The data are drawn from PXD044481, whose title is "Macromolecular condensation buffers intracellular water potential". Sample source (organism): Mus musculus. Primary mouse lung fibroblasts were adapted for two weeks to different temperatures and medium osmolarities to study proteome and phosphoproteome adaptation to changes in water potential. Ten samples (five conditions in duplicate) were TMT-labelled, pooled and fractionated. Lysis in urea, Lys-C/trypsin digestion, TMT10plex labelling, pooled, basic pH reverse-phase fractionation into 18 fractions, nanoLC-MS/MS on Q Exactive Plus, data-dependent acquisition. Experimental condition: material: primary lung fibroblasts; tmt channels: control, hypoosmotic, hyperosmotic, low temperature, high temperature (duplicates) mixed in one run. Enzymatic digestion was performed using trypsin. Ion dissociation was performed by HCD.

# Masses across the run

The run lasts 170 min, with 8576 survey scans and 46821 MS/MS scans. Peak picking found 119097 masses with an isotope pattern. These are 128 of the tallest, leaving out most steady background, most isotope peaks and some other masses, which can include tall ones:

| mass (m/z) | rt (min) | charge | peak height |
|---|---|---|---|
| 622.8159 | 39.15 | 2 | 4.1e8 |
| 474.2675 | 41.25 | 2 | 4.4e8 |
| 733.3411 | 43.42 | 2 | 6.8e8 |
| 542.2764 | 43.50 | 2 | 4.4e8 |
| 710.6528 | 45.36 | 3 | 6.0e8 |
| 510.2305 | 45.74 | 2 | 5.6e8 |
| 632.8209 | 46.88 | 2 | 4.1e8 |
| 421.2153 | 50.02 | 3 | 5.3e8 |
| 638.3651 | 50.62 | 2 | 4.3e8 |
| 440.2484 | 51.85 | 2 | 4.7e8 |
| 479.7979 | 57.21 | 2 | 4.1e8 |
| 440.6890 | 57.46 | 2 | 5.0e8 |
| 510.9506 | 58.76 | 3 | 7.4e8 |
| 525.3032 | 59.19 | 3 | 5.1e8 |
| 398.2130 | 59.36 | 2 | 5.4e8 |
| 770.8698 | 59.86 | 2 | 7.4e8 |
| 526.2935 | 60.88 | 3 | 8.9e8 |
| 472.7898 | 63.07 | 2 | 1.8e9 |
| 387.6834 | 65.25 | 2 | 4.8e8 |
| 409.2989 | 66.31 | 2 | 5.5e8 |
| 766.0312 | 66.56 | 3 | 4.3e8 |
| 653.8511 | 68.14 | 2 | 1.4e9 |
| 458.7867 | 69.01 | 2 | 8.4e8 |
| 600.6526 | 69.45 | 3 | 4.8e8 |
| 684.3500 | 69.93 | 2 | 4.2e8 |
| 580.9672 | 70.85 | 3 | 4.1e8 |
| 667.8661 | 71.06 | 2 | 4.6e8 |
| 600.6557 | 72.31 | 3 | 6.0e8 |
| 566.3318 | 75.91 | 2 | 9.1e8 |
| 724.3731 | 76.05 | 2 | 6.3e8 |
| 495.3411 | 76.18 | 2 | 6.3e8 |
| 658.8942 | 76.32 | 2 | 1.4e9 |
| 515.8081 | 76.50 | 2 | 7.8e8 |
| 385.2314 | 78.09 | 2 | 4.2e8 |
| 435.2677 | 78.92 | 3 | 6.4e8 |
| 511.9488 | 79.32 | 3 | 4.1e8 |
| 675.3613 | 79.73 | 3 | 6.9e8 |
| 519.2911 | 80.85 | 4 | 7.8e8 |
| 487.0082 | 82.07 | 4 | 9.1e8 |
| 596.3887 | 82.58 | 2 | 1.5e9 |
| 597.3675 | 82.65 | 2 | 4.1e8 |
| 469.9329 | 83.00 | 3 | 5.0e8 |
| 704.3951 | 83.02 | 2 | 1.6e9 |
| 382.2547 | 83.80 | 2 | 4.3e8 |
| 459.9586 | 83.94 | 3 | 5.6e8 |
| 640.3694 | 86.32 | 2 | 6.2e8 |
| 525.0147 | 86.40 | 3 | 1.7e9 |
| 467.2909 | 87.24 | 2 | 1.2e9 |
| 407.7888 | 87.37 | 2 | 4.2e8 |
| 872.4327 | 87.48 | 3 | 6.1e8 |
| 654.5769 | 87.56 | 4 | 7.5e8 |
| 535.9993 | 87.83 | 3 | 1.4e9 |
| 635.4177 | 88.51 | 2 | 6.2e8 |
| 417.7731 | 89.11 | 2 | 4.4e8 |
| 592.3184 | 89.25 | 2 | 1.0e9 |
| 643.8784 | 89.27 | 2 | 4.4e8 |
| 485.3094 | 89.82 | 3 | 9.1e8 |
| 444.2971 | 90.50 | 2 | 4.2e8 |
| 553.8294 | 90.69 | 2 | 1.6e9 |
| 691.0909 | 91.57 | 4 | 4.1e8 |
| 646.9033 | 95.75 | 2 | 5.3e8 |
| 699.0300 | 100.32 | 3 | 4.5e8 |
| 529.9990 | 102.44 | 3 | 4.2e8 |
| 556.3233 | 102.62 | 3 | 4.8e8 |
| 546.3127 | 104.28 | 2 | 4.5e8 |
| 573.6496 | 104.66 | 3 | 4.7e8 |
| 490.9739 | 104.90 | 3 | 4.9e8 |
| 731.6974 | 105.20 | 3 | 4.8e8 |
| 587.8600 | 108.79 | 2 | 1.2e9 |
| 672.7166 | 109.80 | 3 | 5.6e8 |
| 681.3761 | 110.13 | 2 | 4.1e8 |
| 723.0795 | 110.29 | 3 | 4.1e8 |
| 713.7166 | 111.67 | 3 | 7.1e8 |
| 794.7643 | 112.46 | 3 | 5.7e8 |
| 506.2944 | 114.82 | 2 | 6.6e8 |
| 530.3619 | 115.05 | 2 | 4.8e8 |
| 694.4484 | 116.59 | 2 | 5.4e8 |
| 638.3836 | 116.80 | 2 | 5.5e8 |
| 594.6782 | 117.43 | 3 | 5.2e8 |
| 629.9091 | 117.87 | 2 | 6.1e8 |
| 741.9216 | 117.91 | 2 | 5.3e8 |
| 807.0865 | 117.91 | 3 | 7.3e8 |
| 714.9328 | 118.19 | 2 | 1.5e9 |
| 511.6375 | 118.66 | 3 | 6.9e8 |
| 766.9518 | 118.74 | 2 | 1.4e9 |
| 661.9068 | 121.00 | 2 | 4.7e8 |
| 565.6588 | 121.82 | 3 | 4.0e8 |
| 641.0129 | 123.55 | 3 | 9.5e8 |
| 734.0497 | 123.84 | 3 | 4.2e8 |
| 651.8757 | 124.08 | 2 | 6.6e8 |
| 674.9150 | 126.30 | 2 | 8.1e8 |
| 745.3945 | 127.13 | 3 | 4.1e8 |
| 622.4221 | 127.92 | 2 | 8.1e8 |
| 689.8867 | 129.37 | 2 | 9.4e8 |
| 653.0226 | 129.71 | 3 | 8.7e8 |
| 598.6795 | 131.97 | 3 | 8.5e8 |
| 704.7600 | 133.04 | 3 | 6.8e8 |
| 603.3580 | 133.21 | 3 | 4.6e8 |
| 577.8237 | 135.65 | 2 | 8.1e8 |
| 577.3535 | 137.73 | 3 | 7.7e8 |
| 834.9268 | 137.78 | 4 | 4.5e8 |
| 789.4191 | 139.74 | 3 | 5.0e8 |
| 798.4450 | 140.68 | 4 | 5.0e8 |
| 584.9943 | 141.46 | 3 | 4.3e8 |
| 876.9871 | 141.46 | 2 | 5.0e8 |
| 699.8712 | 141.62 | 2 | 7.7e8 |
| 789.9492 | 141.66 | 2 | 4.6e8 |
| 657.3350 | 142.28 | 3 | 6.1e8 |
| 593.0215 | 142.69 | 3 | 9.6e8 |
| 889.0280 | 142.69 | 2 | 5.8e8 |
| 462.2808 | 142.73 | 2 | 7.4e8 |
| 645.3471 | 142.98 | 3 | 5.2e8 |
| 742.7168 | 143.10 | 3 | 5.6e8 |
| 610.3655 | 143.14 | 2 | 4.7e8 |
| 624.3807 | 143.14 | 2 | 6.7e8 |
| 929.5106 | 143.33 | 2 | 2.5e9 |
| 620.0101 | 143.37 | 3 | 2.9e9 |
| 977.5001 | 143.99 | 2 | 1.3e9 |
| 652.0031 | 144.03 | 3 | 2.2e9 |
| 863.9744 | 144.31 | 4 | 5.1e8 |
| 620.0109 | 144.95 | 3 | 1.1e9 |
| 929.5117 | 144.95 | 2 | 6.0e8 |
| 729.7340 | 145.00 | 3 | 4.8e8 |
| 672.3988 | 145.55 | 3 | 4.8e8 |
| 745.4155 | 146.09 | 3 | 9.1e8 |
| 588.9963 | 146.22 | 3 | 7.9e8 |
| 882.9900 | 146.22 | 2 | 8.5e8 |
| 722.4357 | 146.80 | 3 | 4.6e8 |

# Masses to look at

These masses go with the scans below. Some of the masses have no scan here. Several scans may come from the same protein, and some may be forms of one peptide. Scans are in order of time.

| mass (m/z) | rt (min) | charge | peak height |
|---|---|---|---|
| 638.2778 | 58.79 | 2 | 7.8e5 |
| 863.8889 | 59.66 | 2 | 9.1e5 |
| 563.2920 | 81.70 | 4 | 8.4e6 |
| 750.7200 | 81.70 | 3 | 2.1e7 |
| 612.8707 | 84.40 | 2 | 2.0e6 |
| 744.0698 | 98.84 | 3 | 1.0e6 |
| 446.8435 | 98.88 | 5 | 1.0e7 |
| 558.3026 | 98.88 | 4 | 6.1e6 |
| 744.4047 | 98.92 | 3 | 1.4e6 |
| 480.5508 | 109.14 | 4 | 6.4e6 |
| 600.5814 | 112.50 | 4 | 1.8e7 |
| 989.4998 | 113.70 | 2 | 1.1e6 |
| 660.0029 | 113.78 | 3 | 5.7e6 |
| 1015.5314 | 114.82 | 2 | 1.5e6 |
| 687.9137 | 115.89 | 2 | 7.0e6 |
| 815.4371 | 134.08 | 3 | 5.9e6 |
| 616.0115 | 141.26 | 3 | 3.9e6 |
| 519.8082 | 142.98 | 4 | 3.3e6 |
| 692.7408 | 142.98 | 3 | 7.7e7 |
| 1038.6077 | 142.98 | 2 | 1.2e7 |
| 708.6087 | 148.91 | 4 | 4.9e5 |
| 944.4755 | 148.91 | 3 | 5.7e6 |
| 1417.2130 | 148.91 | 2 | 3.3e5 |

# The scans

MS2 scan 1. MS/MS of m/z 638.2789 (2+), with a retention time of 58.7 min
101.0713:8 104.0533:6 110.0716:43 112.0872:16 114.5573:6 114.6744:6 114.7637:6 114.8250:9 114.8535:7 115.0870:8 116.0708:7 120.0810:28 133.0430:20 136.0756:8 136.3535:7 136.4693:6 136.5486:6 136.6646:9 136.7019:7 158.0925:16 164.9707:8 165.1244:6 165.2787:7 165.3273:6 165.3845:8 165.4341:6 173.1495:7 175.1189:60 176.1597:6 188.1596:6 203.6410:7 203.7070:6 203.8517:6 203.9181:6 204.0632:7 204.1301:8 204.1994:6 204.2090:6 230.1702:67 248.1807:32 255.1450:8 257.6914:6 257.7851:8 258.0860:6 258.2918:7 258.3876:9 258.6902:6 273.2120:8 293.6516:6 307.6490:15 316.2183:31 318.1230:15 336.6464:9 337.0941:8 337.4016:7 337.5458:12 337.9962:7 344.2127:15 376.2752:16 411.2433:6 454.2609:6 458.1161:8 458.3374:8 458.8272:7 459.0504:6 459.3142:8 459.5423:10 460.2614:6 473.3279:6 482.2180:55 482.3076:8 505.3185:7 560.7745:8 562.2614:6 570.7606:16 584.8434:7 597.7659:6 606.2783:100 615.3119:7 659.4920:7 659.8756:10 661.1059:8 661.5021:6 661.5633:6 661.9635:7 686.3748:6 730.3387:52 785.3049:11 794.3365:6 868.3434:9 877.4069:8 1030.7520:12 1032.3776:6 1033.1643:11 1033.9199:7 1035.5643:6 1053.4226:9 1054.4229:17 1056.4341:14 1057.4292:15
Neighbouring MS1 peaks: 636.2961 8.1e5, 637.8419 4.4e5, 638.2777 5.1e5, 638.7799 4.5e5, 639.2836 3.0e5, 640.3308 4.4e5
Fragment annotation:
- 175.1189: y1
- 482.2180: y3
- 785.3049: y6
- 344.2127: b1
- 794.3365: b5
- 158.0925: y1-NH3
- 318.1230: y2-NH3
- 868.3434: y7-CH4SO
- 615.3119: b4-CH4SO
- 730.3387: b5-CH4SO
- 877.4069: b6-CH4SO
- 316.2183: a1
- 606.2783: prec-CH4SO++
- 104.0533: Imm-M
- 112.0872: Imm-R-NH3
- 120.0810: Imm-F
- 133.0430: Imm-C(cam)
- 230.1702: intact tag
Shortlist:
1. (+229.16)-NM(+15.99)GMDFC(+57.02)R, probability 0.85
2. (+229.16)-NMGM(+15.99)DFC(+57.02)R, probability 0.10
Too few site-determining ions to place the modification firmly.
From: Procollagen-lysine,2-oxoglutarate 5-dioxygenase 2 (Plod2, Q9R0B9)

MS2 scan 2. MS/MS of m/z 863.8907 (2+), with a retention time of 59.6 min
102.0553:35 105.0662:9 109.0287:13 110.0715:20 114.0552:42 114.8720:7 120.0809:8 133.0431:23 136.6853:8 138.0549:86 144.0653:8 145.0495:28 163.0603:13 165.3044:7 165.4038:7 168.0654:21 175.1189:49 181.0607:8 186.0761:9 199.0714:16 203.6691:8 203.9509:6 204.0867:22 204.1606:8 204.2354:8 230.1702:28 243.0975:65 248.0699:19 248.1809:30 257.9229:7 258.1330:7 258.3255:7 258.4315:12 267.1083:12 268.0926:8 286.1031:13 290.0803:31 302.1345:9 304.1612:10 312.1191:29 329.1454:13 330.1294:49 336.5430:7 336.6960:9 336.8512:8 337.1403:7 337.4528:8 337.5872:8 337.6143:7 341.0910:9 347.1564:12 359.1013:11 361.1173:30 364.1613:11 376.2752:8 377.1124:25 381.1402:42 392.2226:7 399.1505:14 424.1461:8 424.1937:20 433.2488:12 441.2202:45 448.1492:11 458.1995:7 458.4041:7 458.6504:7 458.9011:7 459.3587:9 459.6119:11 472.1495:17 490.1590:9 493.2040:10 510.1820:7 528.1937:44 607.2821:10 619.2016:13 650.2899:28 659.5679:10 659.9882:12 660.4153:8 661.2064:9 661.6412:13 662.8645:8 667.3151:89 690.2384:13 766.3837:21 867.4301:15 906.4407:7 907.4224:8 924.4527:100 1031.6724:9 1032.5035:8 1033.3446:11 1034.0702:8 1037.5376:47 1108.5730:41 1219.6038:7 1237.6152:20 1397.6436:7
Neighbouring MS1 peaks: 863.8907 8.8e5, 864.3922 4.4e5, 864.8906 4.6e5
Fragment annotation:
- 175.1189: y1
- 304.1612: y2
- 441.2202: y3
- 667.3151: y5
- 766.3837: y6
- 867.4301: y7
- 924.4527: y8
- 1037.5376: y9
- 1108.5730: y10
- 1237.6152: y11
- 1397.6436: y12
- 114.0552: b1
- 243.0975: b2
- 330.1294: b3
- 490.1590: b4
- 619.2016: b5
- 690.2384: b6
- 424.1937: y3-NH3
- 650.2899: y5-NH3
- 906.4407: y8-H2O
- 907.4224: y8-NH3
- 1219.6038: y11-H2O
- 312.1191: b3-H2O
- 472.1495: b4-H2O
- 302.1345: a3
- 248.0699: int SC(+57.02)
- 267.1083: int EH
- 290.0803: int C(+57.02)E
- 359.1013: int ESC(+57.02)-H2O
- 361.1173: int C(+57.02)EA
- 364.1613: int PEH
- 377.1124: int ESC(+57.02)
- 448.1492: int SC(+57.02)EA
- 493.2040: int PEHE
- 102.0553: Imm-E
- 110.0715: Imm-H
- 133.0431: Imm-C(cam)
Shortlist:
1. (+42.01)-AESC(+57.02)EALGTVPEHER, probability 0.99
From: Exocyst complex component 6 (Exoc6, Q8R313)

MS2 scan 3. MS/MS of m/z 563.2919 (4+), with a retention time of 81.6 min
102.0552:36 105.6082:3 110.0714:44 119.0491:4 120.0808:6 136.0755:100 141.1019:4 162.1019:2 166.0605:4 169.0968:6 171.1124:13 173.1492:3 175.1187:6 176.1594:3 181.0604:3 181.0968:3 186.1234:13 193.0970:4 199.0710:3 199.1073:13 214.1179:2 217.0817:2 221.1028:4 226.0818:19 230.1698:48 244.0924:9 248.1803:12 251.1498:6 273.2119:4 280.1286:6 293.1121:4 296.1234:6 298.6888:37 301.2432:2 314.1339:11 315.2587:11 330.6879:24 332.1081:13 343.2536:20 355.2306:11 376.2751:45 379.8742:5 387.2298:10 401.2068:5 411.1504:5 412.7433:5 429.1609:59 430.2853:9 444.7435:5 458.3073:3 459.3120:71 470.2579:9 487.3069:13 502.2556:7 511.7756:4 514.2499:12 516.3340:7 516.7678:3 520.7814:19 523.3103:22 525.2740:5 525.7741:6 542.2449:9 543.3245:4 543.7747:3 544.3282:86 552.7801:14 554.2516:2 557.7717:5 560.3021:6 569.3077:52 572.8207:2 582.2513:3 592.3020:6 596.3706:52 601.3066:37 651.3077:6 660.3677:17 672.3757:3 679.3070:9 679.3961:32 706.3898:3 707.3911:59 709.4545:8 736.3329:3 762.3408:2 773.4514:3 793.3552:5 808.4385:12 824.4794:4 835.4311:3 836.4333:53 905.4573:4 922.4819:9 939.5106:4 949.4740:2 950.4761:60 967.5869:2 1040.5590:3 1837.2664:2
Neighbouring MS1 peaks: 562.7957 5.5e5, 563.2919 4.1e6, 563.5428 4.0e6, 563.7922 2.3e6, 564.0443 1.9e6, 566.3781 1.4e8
Fragment annotation:
- 376.2751: y1
- 523.3103: y2
- 660.3677: y3
- 330.6879: y3++
- 773.4514: y4
- 387.2298: y4++
- 444.7435: y5++
- 502.2556: y6++
- 552.7801: y7++
- 601.3066: y8++
- 401.2068: y8+++
- 343.2536: b1
- 430.2853: b2
- 487.3069: b3
- 544.3282: b4
- 707.3911: b5
- 836.4333: b6
- 950.4761: b7
- 596.3706: y3-CH4SO
- 298.6888: y3-CH4SO++
- 709.4545: y4-CH4SO
- 355.2306: y4-CH4SO++
- 824.4794: y5-CH4SO
- 412.7433: y5-CH4SO++
- 939.5106: y6-CH4SO
- 470.2579: y6-CH4SO++
- 1040.5590: y7-CH4SO
- 520.7814: y7-CH4SO++
- 543.7747: y7-H2O++
- 569.3077: y8-CH4SO++
- 592.3020: y8-H2O++
- 315.2587: a1
- 459.3120: a3
- 516.3340: a4
- 679.3961: a5
- 808.4385: a6
- 922.4819: a7
- 171.1124: int PT-CO
- 181.0968: int PT-H2O
- 186.1234: int NV-CO
- 199.0710: int TD-H2O
- 199.1073: int PT
- 214.1179: int NV
- 217.0817: int TD
- 226.0818: int EN-H2O
- 244.0924: int EN
- 251.1498: int IH
- 293.1121: int YE
- 296.1234: int PTD-H2O
- 314.1339: int PTD
- 332.1081: int TDD
- 429.1609: int PTDD
- 542.2449: int PTDDI
- 679.3070: int PTDDIH
- 102.0552: Imm-E
- 110.0714: Imm-H
- 136.0755: Imm-Y
- 230.1698: intact tag
Shortlist:
1. (+229.16)-ISGGYENVPTDDIHM(+15.99)K(+229.16), probability 0.99
From: Procollagen-lysine,2-oxoglutarate 5-dioxygenase 2 (Plod2, Q9R0B9)

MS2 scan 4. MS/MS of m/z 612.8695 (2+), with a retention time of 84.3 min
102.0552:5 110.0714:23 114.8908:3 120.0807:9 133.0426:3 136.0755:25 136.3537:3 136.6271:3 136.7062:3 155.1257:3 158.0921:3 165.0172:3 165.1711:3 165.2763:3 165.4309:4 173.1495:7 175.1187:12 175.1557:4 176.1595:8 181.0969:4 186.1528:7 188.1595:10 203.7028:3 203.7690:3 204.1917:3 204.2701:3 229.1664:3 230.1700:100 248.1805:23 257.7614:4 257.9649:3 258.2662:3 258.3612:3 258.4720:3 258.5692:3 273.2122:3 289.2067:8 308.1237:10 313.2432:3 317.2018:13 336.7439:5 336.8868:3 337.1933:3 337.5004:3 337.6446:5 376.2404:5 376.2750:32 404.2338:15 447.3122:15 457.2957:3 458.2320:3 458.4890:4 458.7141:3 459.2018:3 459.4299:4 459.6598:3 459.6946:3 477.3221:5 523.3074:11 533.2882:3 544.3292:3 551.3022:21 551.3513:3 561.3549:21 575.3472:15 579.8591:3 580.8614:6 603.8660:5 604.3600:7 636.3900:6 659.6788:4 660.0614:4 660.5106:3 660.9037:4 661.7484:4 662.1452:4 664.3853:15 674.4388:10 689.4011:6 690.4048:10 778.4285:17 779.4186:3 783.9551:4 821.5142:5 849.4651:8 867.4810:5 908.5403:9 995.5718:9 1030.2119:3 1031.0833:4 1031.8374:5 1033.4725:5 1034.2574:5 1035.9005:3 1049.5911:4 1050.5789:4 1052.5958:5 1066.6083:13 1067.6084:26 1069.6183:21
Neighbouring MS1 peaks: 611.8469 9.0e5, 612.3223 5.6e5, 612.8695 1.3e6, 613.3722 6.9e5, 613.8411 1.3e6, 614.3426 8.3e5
Fragment annotation:
- 376.2750: y1
- 447.3122: y2
- 561.3549: y3
- 674.4388: y4
- 821.5142: y5
- 908.5403: y6
- 317.2018: b1
- 404.2338: b2
- 551.3022: b3
- 664.3853: b4
- 778.4285: b5
- 849.4651: b6
- 544.3292: y3-NH3
- 533.2882: b3-H2O
- 289.2067: a1
- 376.2404: a2
- 523.3074: a3
- 636.3900: a4
- 603.8660: prec-H2O++
- 604.3600: prec-NH3++
- 120.0807: Imm-F
- 230.1700: intact tag
Shortlist:
1. (+229.16)-SSFLNAK(+229.16), probability 0.99
From: Rap guanine nucleotide exchange factor 2 (Rapgef2, Q8CHG7)

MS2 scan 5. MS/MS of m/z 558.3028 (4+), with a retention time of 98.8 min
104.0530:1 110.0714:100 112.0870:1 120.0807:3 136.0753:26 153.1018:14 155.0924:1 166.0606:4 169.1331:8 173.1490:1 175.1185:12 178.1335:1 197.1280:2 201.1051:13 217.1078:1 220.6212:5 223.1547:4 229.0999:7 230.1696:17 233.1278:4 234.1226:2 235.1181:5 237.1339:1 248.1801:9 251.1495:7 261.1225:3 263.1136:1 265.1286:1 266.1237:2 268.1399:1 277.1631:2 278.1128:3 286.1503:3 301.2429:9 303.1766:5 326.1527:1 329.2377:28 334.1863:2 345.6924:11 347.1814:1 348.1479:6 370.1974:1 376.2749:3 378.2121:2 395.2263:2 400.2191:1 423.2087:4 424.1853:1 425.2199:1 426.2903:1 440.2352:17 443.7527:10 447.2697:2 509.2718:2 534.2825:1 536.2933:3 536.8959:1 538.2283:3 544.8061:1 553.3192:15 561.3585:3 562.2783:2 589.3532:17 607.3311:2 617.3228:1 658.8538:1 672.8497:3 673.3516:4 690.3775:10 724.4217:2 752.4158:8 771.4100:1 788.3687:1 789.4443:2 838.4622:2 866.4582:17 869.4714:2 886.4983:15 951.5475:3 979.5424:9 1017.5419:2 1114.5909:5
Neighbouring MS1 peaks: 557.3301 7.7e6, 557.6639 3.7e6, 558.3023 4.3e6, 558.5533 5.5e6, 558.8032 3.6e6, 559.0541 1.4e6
Fragment annotation:
- 175.1185: y1
- 303.1766: y2
- 440.2352: y3
- 220.6212: y3++
- 553.3192: y4
- 277.1631: y4++
- 690.3775: y5
- 345.6924: y5++
- 789.4443: y6
- 395.2263: y6++
- 886.4983: y7
- 443.7527: y7++
- 1017.5419: y8
- 509.2718: y8++
- 1114.5909: y9
- 329.2377: b1
- 426.2903: b2
- 589.3532: b3
- 752.4158: b4
- 866.4582: b5
- 979.5424: b6
- 607.3311: b8++
- 672.8497: b9++
- 286.1503: y2-NH3
- 423.2087: y3-NH3
- 536.2933: y4-NH3
- 673.3516: y5-NH3
- 869.4714: y7-NH3
- 301.2429: a1
- 561.3585: a3
- 724.4217: a4
- 838.4622: a5
- 951.5475: a6
- 169.1331: int PV-CO
- 197.1280: int PV
- 201.1051: int PM-CO
- 223.1547: int IH-CO
- 229.0999: int PM
- 233.1278: int PY-CO
- 235.1181: int HP
- 237.1339: int VH
- 251.1495: int IH
- 261.1225: int PY
- 266.1237: int HQ
- 278.1128: int YN
- 326.1527: int PMP
- 334.1863: int PVH
- 424.1853: int PYY
- 425.2199: int PMPV
- 447.2697: int PVHL
- 538.2283: int PYYN
- 562.2783: int PMPVH
- 788.3687: int PYYNIH
- 104.0530: Imm-M
- 110.0714: Imm-H
- 112.0870: Imm-R-NH3
- 136.0753: Imm-Y
- 230.1696: intact tag
Shortlist:
1. (+229.16)-VPYYNIHPMPVHLHQR, probability 0.99
From: GDH/6PGL endoplasmic bifunctional protein (H6pd, Q8CFX1)

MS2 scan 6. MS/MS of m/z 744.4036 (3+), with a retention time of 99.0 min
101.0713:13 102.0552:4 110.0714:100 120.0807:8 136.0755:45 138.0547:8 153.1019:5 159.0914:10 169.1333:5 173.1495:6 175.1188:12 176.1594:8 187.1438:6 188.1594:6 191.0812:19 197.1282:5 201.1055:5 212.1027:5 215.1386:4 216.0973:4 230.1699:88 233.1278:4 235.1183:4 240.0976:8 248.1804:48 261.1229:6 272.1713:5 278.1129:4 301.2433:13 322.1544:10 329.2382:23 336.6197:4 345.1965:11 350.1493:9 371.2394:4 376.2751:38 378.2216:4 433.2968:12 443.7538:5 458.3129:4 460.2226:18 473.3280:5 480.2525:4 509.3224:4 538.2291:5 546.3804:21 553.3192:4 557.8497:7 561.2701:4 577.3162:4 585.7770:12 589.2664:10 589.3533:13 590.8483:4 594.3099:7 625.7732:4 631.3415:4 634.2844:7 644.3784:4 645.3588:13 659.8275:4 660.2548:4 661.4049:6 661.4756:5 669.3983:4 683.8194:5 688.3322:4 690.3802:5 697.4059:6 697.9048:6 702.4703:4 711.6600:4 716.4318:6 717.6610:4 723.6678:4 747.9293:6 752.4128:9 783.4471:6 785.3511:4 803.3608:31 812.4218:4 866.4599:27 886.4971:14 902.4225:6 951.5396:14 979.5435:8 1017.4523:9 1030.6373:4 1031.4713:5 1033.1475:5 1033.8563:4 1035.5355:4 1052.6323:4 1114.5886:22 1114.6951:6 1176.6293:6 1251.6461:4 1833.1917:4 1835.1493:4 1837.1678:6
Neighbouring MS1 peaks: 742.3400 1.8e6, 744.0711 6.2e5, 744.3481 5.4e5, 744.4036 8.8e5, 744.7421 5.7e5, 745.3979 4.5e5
Fragment annotation:
- 175.1188: y1
- 553.3192: y4
- 690.3802: y5
- 886.4971: y7
- 443.7538: y7++
- 1114.5886: y9
- 1251.6461: y10
- 329.2382: b1
- 589.3533: b3
- 752.4128: b4
- 866.4599: b5
- 979.5435: b6
- 301.2433: a1
- 538.2291: int PYYN
- 101.0713: Imm-Q
- 110.0714: Imm-H
- 136.0755: Imm-Y
- 230.1699: intact tag
Shortlist:
1. (+229.16)-VPYYNIHPMPVHLHQR as its M+1 isotope, probability 0.99
From: GDH/6PGL endoplasmic bifunctional protein (H6pd, Q8CFX1)

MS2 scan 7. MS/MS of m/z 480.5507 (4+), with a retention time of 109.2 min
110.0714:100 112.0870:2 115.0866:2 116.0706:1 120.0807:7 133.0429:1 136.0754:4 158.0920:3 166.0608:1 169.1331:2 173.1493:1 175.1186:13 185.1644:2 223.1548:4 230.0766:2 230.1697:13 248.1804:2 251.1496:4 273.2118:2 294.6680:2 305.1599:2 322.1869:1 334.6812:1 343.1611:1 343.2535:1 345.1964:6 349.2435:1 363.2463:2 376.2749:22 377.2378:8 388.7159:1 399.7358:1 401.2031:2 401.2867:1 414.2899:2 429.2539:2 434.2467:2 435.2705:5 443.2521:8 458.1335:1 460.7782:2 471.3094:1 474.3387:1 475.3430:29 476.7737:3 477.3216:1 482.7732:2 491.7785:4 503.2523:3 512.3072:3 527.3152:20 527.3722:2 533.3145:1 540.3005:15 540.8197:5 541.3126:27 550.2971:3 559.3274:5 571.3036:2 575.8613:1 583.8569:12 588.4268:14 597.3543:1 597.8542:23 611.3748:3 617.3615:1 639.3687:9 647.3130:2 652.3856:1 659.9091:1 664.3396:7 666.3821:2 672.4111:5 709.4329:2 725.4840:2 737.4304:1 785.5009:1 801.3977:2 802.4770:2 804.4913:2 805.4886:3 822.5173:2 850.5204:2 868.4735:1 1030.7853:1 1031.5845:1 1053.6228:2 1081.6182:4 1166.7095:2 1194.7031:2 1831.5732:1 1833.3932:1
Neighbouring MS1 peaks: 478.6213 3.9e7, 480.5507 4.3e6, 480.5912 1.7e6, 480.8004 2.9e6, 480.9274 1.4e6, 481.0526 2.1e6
Fragment annotation:
- 376.2749: y1
- 475.3430: y2
- 588.4268: y3
- 725.4840: y4
- 363.2463: y4++
- 345.1964: b1
- 294.6680: b3++
- 399.7358: b5++
- 443.2521: b6++
- 491.7785: b7++
- 1081.6182: b8
- 541.3126: b8++
- 1194.7031: b9
- 597.8542: b9++
- 666.3821: b10++
- 571.3036: b3-NH3
- 334.6812: b4-NH3++
- 868.4735: b6-NH3
- 434.2467: b6-H2O++
- 482.7732: b7-H2O++
- 1053.6228: a8
- 1166.7095: a9
- 223.1548: int LH-CO
- 251.1496: int LH
- 110.0714: Imm-H
- 112.0870: Imm-R-NH3
- 230.1697: intact tag
Shortlist:
1. (+229.16)-DSRPLSPVLHLVK(+229.16), probability 0.99
From: SEC24 homolog B, COPII coat complex component (Sec24b, Q80ZX0)
Another precursor seems to contribute: (+229.16)-FYVHNDIFR, 3+, precursor 480.59. Ions: y1 175.1186, y2 322.1869, y3 435.2705, b2 540.3005, y4 550.2971, b3 639.3687, y5 664.3396, y6 801.3977

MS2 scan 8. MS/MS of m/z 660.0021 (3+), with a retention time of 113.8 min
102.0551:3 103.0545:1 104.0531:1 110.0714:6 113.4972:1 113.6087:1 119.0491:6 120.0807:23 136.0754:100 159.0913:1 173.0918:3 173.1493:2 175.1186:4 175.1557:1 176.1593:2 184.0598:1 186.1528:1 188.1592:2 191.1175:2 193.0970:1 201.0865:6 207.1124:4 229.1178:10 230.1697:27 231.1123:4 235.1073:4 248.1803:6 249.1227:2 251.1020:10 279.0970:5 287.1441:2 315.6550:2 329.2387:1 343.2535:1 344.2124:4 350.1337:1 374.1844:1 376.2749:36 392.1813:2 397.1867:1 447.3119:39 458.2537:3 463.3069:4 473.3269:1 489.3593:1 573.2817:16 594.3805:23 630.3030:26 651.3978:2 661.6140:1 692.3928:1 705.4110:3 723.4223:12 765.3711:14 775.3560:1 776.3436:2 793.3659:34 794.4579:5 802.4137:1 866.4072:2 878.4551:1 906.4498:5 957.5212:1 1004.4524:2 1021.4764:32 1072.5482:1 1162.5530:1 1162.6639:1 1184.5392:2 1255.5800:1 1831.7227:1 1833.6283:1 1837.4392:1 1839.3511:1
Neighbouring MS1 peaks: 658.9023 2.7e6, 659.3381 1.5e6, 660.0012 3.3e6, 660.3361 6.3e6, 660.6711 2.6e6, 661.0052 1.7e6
Fragment annotation:
- 376.2749: y1
- 447.3119: y2
- 594.3805: y3
- 723.4223: y4
- 794.4579: y5
- 957.5212: y6
- 1072.5482: y7
- 344.2124: b1
- 458.2537: b2
- 573.2817: b3
- 630.3030: b4
- 793.3659: b5
- 906.4498: b6
- 1021.4764: b7
- 1184.5392: b8
- 1255.5800: b9
- 705.4110: y4-H2O
- 775.3560: b5-H2O
- 776.3436: b5-NH3
- 1004.4524: b7-NH3
- 765.3711: a5
- 878.4551: a6
- 173.0918: int AE-CO
- 201.0865: int AE
- 207.1124: int YA-CO
- 229.1178: int ID
- 235.1073: int YA
- 251.1020: int DY-CO
- 279.0970: int DY
- 350.1337: int DYA
- 392.1813: int YID
- 102.0551: Imm-E
- 120.0807: Imm-F
- 136.0754: Imm-Y
- 230.1697: intact tag
Shortlist:
1. (+229.16)-NNDGYIDYAEFAK(+229.16), probability 0.99
From: Multiple coagulation factor deficiency protein 2 homolog (Mcfd2, Q8K5B2)

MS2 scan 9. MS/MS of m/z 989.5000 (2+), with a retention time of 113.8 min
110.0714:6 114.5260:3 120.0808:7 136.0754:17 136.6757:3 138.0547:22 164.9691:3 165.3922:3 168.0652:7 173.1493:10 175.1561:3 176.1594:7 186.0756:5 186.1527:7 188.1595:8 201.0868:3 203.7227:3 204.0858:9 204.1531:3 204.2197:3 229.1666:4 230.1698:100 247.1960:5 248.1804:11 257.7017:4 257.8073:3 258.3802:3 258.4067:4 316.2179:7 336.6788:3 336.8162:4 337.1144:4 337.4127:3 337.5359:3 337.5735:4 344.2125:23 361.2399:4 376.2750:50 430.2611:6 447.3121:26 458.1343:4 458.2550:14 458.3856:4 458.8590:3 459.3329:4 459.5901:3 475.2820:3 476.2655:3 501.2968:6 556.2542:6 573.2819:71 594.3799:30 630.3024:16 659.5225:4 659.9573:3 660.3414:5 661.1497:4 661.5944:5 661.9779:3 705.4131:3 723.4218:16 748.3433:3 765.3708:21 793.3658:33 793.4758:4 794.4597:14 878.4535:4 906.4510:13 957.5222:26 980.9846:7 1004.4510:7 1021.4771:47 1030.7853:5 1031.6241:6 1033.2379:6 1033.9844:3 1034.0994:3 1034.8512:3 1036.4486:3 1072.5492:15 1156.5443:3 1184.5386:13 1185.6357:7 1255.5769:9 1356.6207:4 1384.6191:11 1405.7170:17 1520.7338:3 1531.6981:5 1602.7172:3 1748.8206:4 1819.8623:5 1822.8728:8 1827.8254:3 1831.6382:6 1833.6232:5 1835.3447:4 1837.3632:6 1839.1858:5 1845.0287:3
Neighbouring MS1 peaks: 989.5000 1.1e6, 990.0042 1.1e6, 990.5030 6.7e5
Same neutral mass as scan 8, in a different charge state and at about the same time. Shared peaks include that scan's b9, y1, y2, y3, y4, y5, y6 and y7.
Fragment annotation:
- 376.2750: y1
- 447.3121: y2
- 594.3799: y3
- 723.4218: y4
- 794.4597: y5
- 957.5222: y6
- 1072.5492: y7
- 1185.6357: y8
- 1405.7170: y10
- 1520.7338: y11
- 344.2125: b1
- 458.2550: b2
- 573.2819: b3
- 630.3024: b4
- 793.3658: b5
- 906.4510: b6
- 1021.4771: b7
- 1184.5386: b8
- 1255.5769: b9
- 1384.6191: b10
- 1531.6981: b11
- 1602.7172: b12
- 705.4131: y4-H2O
- 556.2542: b3-NH3
- 1004.4510: b7-NH3
- 316.2179: a1
- 430.2611: a2
- 765.3708: a5
- 878.4535: a6
- 1156.5443: a8
- 1356.6207: a10
- 980.9846: prec-NH3++
- 201.0868: int AE
- 120.0808: Imm-F
- 136.0754: Imm-Y
- 230.1698: intact tag
Shortlist:
1. (+229.16)-NNDGYIDYAEFAK(+229.16), probability 0.99
From: Multiple coagulation factor deficiency protein 2 homolog (Mcfd2, Q8K5B2)

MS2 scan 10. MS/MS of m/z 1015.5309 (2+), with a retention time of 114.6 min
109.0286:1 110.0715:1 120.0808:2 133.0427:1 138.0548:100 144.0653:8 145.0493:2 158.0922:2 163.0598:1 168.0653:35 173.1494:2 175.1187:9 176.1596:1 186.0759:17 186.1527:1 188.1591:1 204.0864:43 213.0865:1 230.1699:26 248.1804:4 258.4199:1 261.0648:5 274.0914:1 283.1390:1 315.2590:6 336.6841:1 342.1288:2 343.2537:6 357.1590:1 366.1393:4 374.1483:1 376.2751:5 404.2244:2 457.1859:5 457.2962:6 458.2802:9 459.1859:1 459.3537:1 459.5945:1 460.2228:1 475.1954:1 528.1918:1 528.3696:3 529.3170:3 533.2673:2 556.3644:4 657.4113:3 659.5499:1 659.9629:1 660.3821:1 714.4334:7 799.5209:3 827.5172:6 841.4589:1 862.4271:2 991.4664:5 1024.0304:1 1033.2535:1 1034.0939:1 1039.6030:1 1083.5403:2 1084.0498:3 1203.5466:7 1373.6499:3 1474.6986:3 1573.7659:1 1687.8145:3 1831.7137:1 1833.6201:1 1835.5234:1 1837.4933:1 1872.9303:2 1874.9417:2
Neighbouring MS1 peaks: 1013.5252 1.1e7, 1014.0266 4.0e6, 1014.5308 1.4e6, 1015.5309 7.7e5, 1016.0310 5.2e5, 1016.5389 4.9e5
Fragment annotation:
- 175.1187: y1
- 404.2244: y3
- 533.2673: y4
- 862.4271: y7
- 991.4664: y8
- 1203.5466: y10
- 1373.6499: y12
- 1474.6986: y13
- 1573.7659: y14
- 1687.8145: y15
- 343.2537: b1
- 457.2962: b2
- 556.3644: b3
- 657.4113: b4
- 714.4334: b5
- 827.5172: b6
- 1039.6030: b8
- 158.0922: y1-NH3
- 315.2590: a1
- 528.3696: a3
- 799.5209: a6
- 342.1288: int PDE
- 230.1699: intact tag
Shortlist:
1. (+229.16)-INVTGIPDELSEEQTR, probability 0.99
From: N-myc-interactor (Nmi, O35309)

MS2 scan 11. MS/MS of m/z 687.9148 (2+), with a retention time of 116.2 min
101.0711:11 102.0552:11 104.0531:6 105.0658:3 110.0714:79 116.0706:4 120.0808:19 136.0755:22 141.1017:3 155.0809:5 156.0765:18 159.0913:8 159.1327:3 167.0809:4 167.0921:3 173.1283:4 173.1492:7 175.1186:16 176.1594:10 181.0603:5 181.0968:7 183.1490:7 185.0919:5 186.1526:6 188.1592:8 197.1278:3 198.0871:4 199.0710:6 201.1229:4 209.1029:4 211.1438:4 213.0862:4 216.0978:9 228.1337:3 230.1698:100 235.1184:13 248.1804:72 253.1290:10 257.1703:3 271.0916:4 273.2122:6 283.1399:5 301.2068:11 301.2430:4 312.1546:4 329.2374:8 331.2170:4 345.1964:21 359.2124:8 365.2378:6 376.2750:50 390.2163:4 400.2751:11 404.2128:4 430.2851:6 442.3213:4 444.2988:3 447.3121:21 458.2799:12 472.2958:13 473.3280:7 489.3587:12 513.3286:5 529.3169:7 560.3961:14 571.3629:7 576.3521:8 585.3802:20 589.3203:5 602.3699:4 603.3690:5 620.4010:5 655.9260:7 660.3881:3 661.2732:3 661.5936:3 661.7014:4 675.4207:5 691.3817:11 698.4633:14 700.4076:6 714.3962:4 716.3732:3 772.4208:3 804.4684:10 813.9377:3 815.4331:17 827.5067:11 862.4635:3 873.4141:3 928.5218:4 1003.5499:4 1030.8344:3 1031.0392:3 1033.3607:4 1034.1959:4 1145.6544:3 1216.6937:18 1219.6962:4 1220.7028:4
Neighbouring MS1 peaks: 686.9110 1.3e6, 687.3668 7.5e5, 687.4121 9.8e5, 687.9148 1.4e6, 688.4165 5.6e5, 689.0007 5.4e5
Fragment annotation:
- 376.2750: y1
- 447.3121: y2
- 560.3961: y3
- 675.4207: y4
- 345.1964: b1
- 700.4076: b4
- 815.4331: b5
- 928.5218: b6
- 430.2851: y2-NH3
- 102.0552: Imm-E
- 230.1698: intact tag
Shortlist:
1. (+229.16)-DELLDIAK(+229.16), probability 0.65
From: Coiled-coil domain-containing protein 62 (Ccdc62, E9PVD1), if the peptide is right

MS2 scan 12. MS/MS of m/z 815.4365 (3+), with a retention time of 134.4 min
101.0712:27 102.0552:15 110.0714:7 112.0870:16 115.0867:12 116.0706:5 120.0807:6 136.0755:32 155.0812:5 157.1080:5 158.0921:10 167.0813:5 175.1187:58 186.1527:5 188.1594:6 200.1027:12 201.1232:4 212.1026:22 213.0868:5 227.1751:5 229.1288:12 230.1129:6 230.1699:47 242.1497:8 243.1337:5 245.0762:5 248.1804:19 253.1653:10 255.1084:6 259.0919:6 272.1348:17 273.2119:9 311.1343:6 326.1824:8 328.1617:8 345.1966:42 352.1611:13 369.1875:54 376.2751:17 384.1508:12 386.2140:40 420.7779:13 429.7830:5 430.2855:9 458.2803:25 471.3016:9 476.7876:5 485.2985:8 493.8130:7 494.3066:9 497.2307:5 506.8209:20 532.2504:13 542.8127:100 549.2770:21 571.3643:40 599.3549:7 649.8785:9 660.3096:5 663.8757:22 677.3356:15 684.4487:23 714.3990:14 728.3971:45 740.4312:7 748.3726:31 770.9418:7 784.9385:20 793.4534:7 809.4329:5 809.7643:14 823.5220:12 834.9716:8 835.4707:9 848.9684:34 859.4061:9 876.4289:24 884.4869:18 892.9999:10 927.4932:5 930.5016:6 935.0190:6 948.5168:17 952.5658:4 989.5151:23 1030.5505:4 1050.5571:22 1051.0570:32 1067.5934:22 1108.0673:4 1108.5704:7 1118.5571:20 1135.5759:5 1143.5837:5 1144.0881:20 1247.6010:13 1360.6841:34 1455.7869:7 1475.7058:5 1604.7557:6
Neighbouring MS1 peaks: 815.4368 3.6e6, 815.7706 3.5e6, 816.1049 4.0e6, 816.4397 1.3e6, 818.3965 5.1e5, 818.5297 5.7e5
Fragment annotation:
- 175.1187: y1
- 386.2140: y3
- 549.2770: y4
- 677.3356: y5
- 748.3726: y6
- 876.4289: y7
- 989.5151: y8
- 1118.5571: y9
- 1247.6010: y10
- 1360.6841: y11
- 1475.7058: y12
- 1604.7557: y13
- 1050.5571: y17++
- 345.1966: b1
- 458.2803: b2
- 571.3643: b3
- 684.4487: b4
- 420.7779: b5++
- 485.2985: b6++
- 542.8127: b7++
- 599.3549: b8++
- 663.8757: b9++
- 1455.7869: b10
- 728.3971: b10++
- 784.9385: b11++
- 848.9684: b12++
- 884.4869: b13++
- 948.5168: b14++
- 157.1080: y1-H2O
- 158.0921: y1-NH3
- 272.1348: y2-NH3
- 369.1875: y3-NH3
- 532.2504: y4-NH3
- 660.3096: y5-NH3
- 859.4061: y7-NH3
- 823.5220: b5-NH3
- 952.5658: b6-NH3
- 476.7876: b6-NH3++
- 1067.5934: b7-NH3
- 430.2855: a2
- 809.4329: prec-H2O+++
- 809.7643: prec-NH3+++
- 200.1027: int QA
- 212.1026: int PN
- 227.1751: int II
- 242.1497: int LQ
- 243.1337: int LE
- 245.0762: int ED
- 259.0919: int EE
- 328.1617: int QAQ
- 101.0712: Imm-Q
- 102.0552: Imm-E
- 112.0870: Imm-R-NH3
- 136.0755: Imm-Y
- 230.1699: intact tag
- 1051.0570: y17++ isotope
Shortlist:
1. (+229.16)-DIILREDLEELQAQYPNR, probability 0.99
From: NADH-cytochrome b5 reductase 1 (Cyb5r1, Q9DB73)

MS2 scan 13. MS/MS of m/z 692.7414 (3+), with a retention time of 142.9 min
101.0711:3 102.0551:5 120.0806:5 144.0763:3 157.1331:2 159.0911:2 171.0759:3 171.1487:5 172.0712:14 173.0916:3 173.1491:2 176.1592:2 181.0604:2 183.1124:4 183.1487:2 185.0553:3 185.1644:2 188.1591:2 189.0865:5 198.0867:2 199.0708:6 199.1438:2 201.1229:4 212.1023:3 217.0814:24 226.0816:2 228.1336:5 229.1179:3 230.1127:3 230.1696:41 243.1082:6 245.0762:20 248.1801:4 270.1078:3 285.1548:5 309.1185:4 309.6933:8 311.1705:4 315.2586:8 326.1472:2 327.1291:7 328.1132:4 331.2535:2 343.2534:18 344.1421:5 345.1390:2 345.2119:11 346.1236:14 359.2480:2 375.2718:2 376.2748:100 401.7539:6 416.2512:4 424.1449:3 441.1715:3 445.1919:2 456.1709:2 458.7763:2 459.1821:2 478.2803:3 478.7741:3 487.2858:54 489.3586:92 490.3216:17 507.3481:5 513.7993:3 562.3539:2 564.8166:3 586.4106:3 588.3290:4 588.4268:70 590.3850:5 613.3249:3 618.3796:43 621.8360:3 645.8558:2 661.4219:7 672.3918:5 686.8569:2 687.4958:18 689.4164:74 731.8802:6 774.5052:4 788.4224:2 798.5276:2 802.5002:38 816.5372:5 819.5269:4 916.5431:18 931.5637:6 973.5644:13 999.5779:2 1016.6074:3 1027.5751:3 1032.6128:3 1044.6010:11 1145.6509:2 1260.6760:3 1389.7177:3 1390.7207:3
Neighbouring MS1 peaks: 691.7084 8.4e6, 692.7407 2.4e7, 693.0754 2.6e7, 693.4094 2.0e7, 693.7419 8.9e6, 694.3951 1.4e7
Fragment annotation:
- 376.2748: y1
- 489.3586: y2
- 588.4268: y3
- 687.4958: y4
- 816.5372: y5
- 931.5637: y6
- 1032.6128: y7
- 343.2534: b1
- 490.3216: b2
- 618.3796: b3
- 689.4164: b4
- 802.5002: b5
- 916.5431: b6
- 973.5644: b7
- 1044.6010: b8
- 1145.6509: b9
- 1260.6760: b10
- 1389.7177: b11
- 359.2480: y1-NH3
- 798.5276: y5-H2O
- 672.3918: b4-NH3
- 1027.5751: b8-NH3
- 315.2586: a1
- 590.3850: a3
- 661.4219: a4
- 774.5052: a5
- 1016.6074: a8
- 144.0763: int NG-CO
- 171.1487: int VV-CO
- 172.0712: int NG
- 173.0916: int AT
- 189.0865: int TD-CO
- 199.0708: int TD-H2O
- 199.1438: int VV
- 201.1229: int EV-CO
- 212.1023: int GAT-H2O
- 217.0814: int TD
- 228.1336: int LN
- 229.1179: int EV
- 230.1127: int GAT
- 243.1082: int NGA
- 245.0762: int DE
- 285.1548: int LNG
- 328.1132: int TDE-H2O
- 344.1421: int DEV
- 345.1390: int GATD
- 346.1236: int TDE
- 445.1919: int TDEV
- 101.0711: Imm-Q
- 102.0551: Imm-E
- 120.0806: Imm-F
- 230.1696: intact tag
- 1390.7207: b11 isotope
Shortlist:
1. (+229.16)-IFQALNGATDEVVLK(+229.16), probability 0.99
From: Procollagen-lysine,2-oxoglutarate 5-dioxygenase 2 (Plod2, Q9R0B9)

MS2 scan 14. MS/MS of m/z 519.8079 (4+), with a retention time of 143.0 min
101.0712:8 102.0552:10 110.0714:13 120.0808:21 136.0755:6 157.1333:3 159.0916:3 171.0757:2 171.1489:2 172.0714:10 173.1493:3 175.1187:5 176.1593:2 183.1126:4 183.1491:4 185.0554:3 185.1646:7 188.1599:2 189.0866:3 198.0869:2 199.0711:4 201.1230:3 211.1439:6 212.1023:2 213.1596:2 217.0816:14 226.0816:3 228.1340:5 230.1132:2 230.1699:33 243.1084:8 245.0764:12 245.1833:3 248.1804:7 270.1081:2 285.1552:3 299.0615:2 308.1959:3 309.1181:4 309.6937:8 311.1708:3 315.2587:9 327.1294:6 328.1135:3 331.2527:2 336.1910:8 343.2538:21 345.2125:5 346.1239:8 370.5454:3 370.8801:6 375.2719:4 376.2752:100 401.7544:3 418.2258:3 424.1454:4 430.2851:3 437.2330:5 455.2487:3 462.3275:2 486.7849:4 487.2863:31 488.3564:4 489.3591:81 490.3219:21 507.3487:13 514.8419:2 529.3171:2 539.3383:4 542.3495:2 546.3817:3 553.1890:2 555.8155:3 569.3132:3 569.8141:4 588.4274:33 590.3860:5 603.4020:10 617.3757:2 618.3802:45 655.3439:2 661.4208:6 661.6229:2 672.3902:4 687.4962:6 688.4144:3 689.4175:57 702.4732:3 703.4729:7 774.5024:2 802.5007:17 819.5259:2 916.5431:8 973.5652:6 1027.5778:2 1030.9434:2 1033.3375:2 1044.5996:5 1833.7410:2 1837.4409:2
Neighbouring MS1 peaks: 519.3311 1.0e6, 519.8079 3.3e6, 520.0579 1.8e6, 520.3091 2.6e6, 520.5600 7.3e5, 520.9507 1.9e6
Same neutral mass as scan 13, in a different charge state and at about the same time. Recurring here: scan 13's b5, b6, b7, b8, y1, y2, y3 and y4.
Fragment annotation:
- 376.2752: y1
- 489.3591: y2
- 245.1833: y2++
- 588.4274: y3
- 687.4962: y4
- 343.2538: b1
- 490.3219: b2
- 618.3802: b3
- 689.4175: b4
- 802.5007: b5
- 916.5431: b6
- 973.5652: b7
- 1044.5996: b8
- 672.3902: b4-NH3
- 1027.5778: b8-NH3
- 315.2587: a1
- 462.3275: a2
- 590.3860: a3
- 661.4208: a4
- 774.5024: a5
- 172.0714: int NG
- 185.1646: int VL-CO
- 189.0866: int TD-CO
- 199.0711: int TD-H2O
- 212.1023: int GAT-H2O
- 213.1596: int VL
- 217.0816: int TD
- 228.1340: int LN
- 230.1132: int GAT
- 243.1084: int NGA
- 245.0764: int DE
- 285.1552: int LNG
- 328.1135: int TDE-H2O
- 346.1239: int TDE
- 101.0712: Imm-Q
- 102.0552: Imm-E
- 120.0808: Imm-F
- 230.1699: intact tag
Shortlist:
1. (+229.16)-IFQALNGATDEVVLK(+229.16), probability 0.99
From: Procollagen-lysine,2-oxoglutarate 5-dioxygenase 2 (Plod2, Q9R0B9)

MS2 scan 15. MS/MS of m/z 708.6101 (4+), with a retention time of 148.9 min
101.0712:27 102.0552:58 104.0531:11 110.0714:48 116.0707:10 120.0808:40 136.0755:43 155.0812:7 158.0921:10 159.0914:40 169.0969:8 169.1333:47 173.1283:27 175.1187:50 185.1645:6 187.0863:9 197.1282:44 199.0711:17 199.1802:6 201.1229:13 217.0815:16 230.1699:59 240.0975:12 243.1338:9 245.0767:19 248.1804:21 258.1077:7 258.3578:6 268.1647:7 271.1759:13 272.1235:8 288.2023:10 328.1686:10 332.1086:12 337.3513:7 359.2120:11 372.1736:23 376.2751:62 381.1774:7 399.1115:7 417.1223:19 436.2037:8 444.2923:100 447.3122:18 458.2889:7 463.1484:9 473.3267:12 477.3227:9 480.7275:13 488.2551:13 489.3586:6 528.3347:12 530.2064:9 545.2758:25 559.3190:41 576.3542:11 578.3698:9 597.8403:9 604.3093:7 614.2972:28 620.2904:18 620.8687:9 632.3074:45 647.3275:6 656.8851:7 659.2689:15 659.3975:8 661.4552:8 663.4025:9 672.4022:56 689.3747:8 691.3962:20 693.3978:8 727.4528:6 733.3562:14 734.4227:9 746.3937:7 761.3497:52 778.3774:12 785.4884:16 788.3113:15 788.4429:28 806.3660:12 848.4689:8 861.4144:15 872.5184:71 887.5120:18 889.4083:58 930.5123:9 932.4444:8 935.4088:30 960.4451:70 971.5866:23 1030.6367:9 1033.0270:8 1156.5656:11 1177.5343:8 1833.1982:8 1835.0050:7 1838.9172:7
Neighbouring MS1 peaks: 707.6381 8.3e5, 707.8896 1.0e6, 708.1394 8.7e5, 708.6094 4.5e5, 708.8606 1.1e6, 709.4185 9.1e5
Fragment annotation:
- 175.1187: y1
- 288.2023: y2
- 444.2923: y4
- 559.3190: y5
- 672.4022: y6
- 785.4884: y7
- 872.5184: y8
- 971.5866: y9
- 359.2120: b1
- 488.2551: b2
- 545.2758: b3
- 632.3074: b4
- 761.3497: b5
- 889.4083: b6
- 960.4451: b7
- 1156.5656: b9
- 158.0921: y1-NH3
- 271.1759: y2-NH3
- 614.2972: b4-H2O
- 604.3093: a4
- 733.3562: a5
- 861.4144: a6
- 932.4444: a7
- 268.1647: int APV
- 272.1235: int DGV
- 328.1686: int PVM
- 332.1086: int SED
- 463.1484: int MSED
- 659.2689: int PVMSED
- 101.0712: Imm-Q
- 102.0552: Imm-E
- 104.0531: Imm-M
- 230.1699: intact tag
Shortlist:
1. (+229.16)-EEGSEQAPVMSEDELVSIIDGVLR, probability 0.99
From: Multiple coagulation factor deficiency protein 2 homolog (Mcfd2, Q8K5B2)

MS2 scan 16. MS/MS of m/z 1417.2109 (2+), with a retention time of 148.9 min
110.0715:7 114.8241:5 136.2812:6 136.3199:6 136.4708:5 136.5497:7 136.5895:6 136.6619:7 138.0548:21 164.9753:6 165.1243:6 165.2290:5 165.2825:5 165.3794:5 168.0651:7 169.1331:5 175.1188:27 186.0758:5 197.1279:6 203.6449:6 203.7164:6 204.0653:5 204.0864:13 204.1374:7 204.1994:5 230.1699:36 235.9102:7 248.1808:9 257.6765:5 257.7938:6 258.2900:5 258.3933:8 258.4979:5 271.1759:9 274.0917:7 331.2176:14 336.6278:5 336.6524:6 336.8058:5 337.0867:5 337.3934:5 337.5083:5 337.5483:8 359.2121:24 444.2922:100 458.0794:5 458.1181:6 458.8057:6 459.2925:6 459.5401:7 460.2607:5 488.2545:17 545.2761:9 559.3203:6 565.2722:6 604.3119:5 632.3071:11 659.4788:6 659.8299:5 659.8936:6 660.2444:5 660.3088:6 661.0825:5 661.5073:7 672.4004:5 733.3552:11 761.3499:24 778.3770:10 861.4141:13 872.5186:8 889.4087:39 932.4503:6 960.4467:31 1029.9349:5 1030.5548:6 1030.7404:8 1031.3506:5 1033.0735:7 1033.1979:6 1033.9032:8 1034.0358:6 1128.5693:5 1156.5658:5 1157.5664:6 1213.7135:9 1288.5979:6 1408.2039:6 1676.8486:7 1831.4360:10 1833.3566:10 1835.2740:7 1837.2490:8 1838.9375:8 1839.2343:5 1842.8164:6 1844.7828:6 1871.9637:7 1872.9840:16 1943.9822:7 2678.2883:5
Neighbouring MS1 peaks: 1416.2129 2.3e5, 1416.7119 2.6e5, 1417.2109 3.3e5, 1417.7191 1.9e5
Fragment annotation:
- 175.1188: y1
- 444.2922: y4
- 559.3203: y5
- 672.4004: y6
- 872.5186: y8
- 1213.7135: y11
- 1871.9637: y17
- 359.2121: b1
- 488.2545: b2
- 545.2761: b3
- 632.3071: b4
- 761.3499: b5
- 889.4087: b6
- 960.4467: b7
- 1156.5658: b9
- 271.1759: y2-NH3
- 1842.8164: b15-H2O
- 331.2176: a1
- 460.2607: a2
- 604.3119: a4
- 733.3552: a5
- 861.4141: a6
- 932.4503: a7
- 1128.5693: a9
- 230.1699: intact tag
- 1157.5664: b9 isotope
Shortlist:
1. (+229.16)-EEGSEQAPVMSEDELVSIIDGVLR as its M+2 isotope, probability 0.99
From: Multiple coagulation factor deficiency protein 2 homolog (Mcfd2, Q8K5B2)

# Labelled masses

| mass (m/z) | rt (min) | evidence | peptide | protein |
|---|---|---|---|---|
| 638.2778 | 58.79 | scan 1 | (+229.16)-NM(+15.99)GMDFC(+57.02)R (site uncertain) | Plod2 |
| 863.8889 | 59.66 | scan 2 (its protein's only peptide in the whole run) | (+42.01)-AESC(+57.02)EALGTVPEHER | Exoc6 (rests on one peptide) |
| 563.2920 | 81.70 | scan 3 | (+229.16)-ISGGYENVPTDDIHM(+15.99)K(+229.16) | Plod2 |
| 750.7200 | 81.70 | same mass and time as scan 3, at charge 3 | (+229.16)-ISGGYENVPTDDIHM(+15.99)K(+229.16) | Plod2 |
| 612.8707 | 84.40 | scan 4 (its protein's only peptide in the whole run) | (+229.16)-SSFLNAK(+229.16) | Rapgef2 (rests on one peptide) |
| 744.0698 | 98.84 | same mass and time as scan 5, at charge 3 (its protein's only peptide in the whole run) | (+229.16)-VPYYNIHPMPVHLHQR | H6pd (rests on one peptide) |
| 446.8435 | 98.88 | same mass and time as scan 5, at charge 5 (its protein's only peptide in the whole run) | (+229.16)-VPYYNIHPMPVHLHQR | H6pd (rests on one peptide) |
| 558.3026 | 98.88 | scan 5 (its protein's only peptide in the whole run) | (+229.16)-VPYYNIHPMPVHLHQR | H6pd (rests on one peptide) |
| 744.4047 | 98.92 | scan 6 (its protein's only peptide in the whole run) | (+229.16)-VPYYNIHPMPVHLHQR as its M+1 isotope | H6pd (rests on one peptide) |
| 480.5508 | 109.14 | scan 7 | (+229.16)-DSRPLSPVLHLVK(+229.16) | Sec24b |
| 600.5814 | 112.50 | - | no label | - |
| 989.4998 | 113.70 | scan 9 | (+229.16)-NNDGYIDYAEFAK(+229.16) | Mcfd2 |
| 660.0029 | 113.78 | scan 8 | (+229.16)-NNDGYIDYAEFAK(+229.16) | Mcfd2 |
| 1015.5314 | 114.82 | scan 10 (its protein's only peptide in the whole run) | (+229.16)-INVTGIPDELSEEQTR | Nmi (rests on one peptide) |
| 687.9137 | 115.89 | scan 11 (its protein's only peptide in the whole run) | (+229.16)-DELLDIAK(+229.16) (uncertain) | Ccdc62, if the peptide is right (rests on one peptide) |
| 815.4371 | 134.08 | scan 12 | (+229.16)-DIILREDLEELQAQYPNR | Cyb5r1 |
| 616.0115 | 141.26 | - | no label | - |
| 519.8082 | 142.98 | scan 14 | (+229.16)-IFQALNGATDEVVLK(+229.16) | Plod2 |
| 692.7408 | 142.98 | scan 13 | (+229.16)-IFQALNGATDEVVLK(+229.16) | Plod2 |
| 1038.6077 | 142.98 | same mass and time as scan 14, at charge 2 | (+229.16)-IFQALNGATDEVVLK(+229.16) | Plod2 |
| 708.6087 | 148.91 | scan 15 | (+229.16)-EEGSEQAPVMSEDELVSIIDGVLR | Mcfd2 |
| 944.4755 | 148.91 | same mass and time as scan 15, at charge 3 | (+229.16)-EEGSEQAPVMSEDELVSIIDGVLR | Mcfd2 |
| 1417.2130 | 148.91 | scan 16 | (+229.16)-EEGSEQAPVMSEDELVSIIDGVLR as its M+2 isotope | Mcfd2 |

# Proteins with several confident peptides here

- Scans 1, 3, 13 and 14: 3 peptides of Procollagen-lysine,2-oxoglutarate 5-dioxygenase 2 (Plod2, Q9R0B9). These scans cover residues 218-232, 373-380 and 599-614 of its 737 residues.
- Scans 8, 9, 15 and 16: 2 peptides of Multiple coagulation factor deficiency protein 2 homolog (Mcfd2, Q8K5B2). These scans cover residues 102-125 and 130-142 of its 145 residues.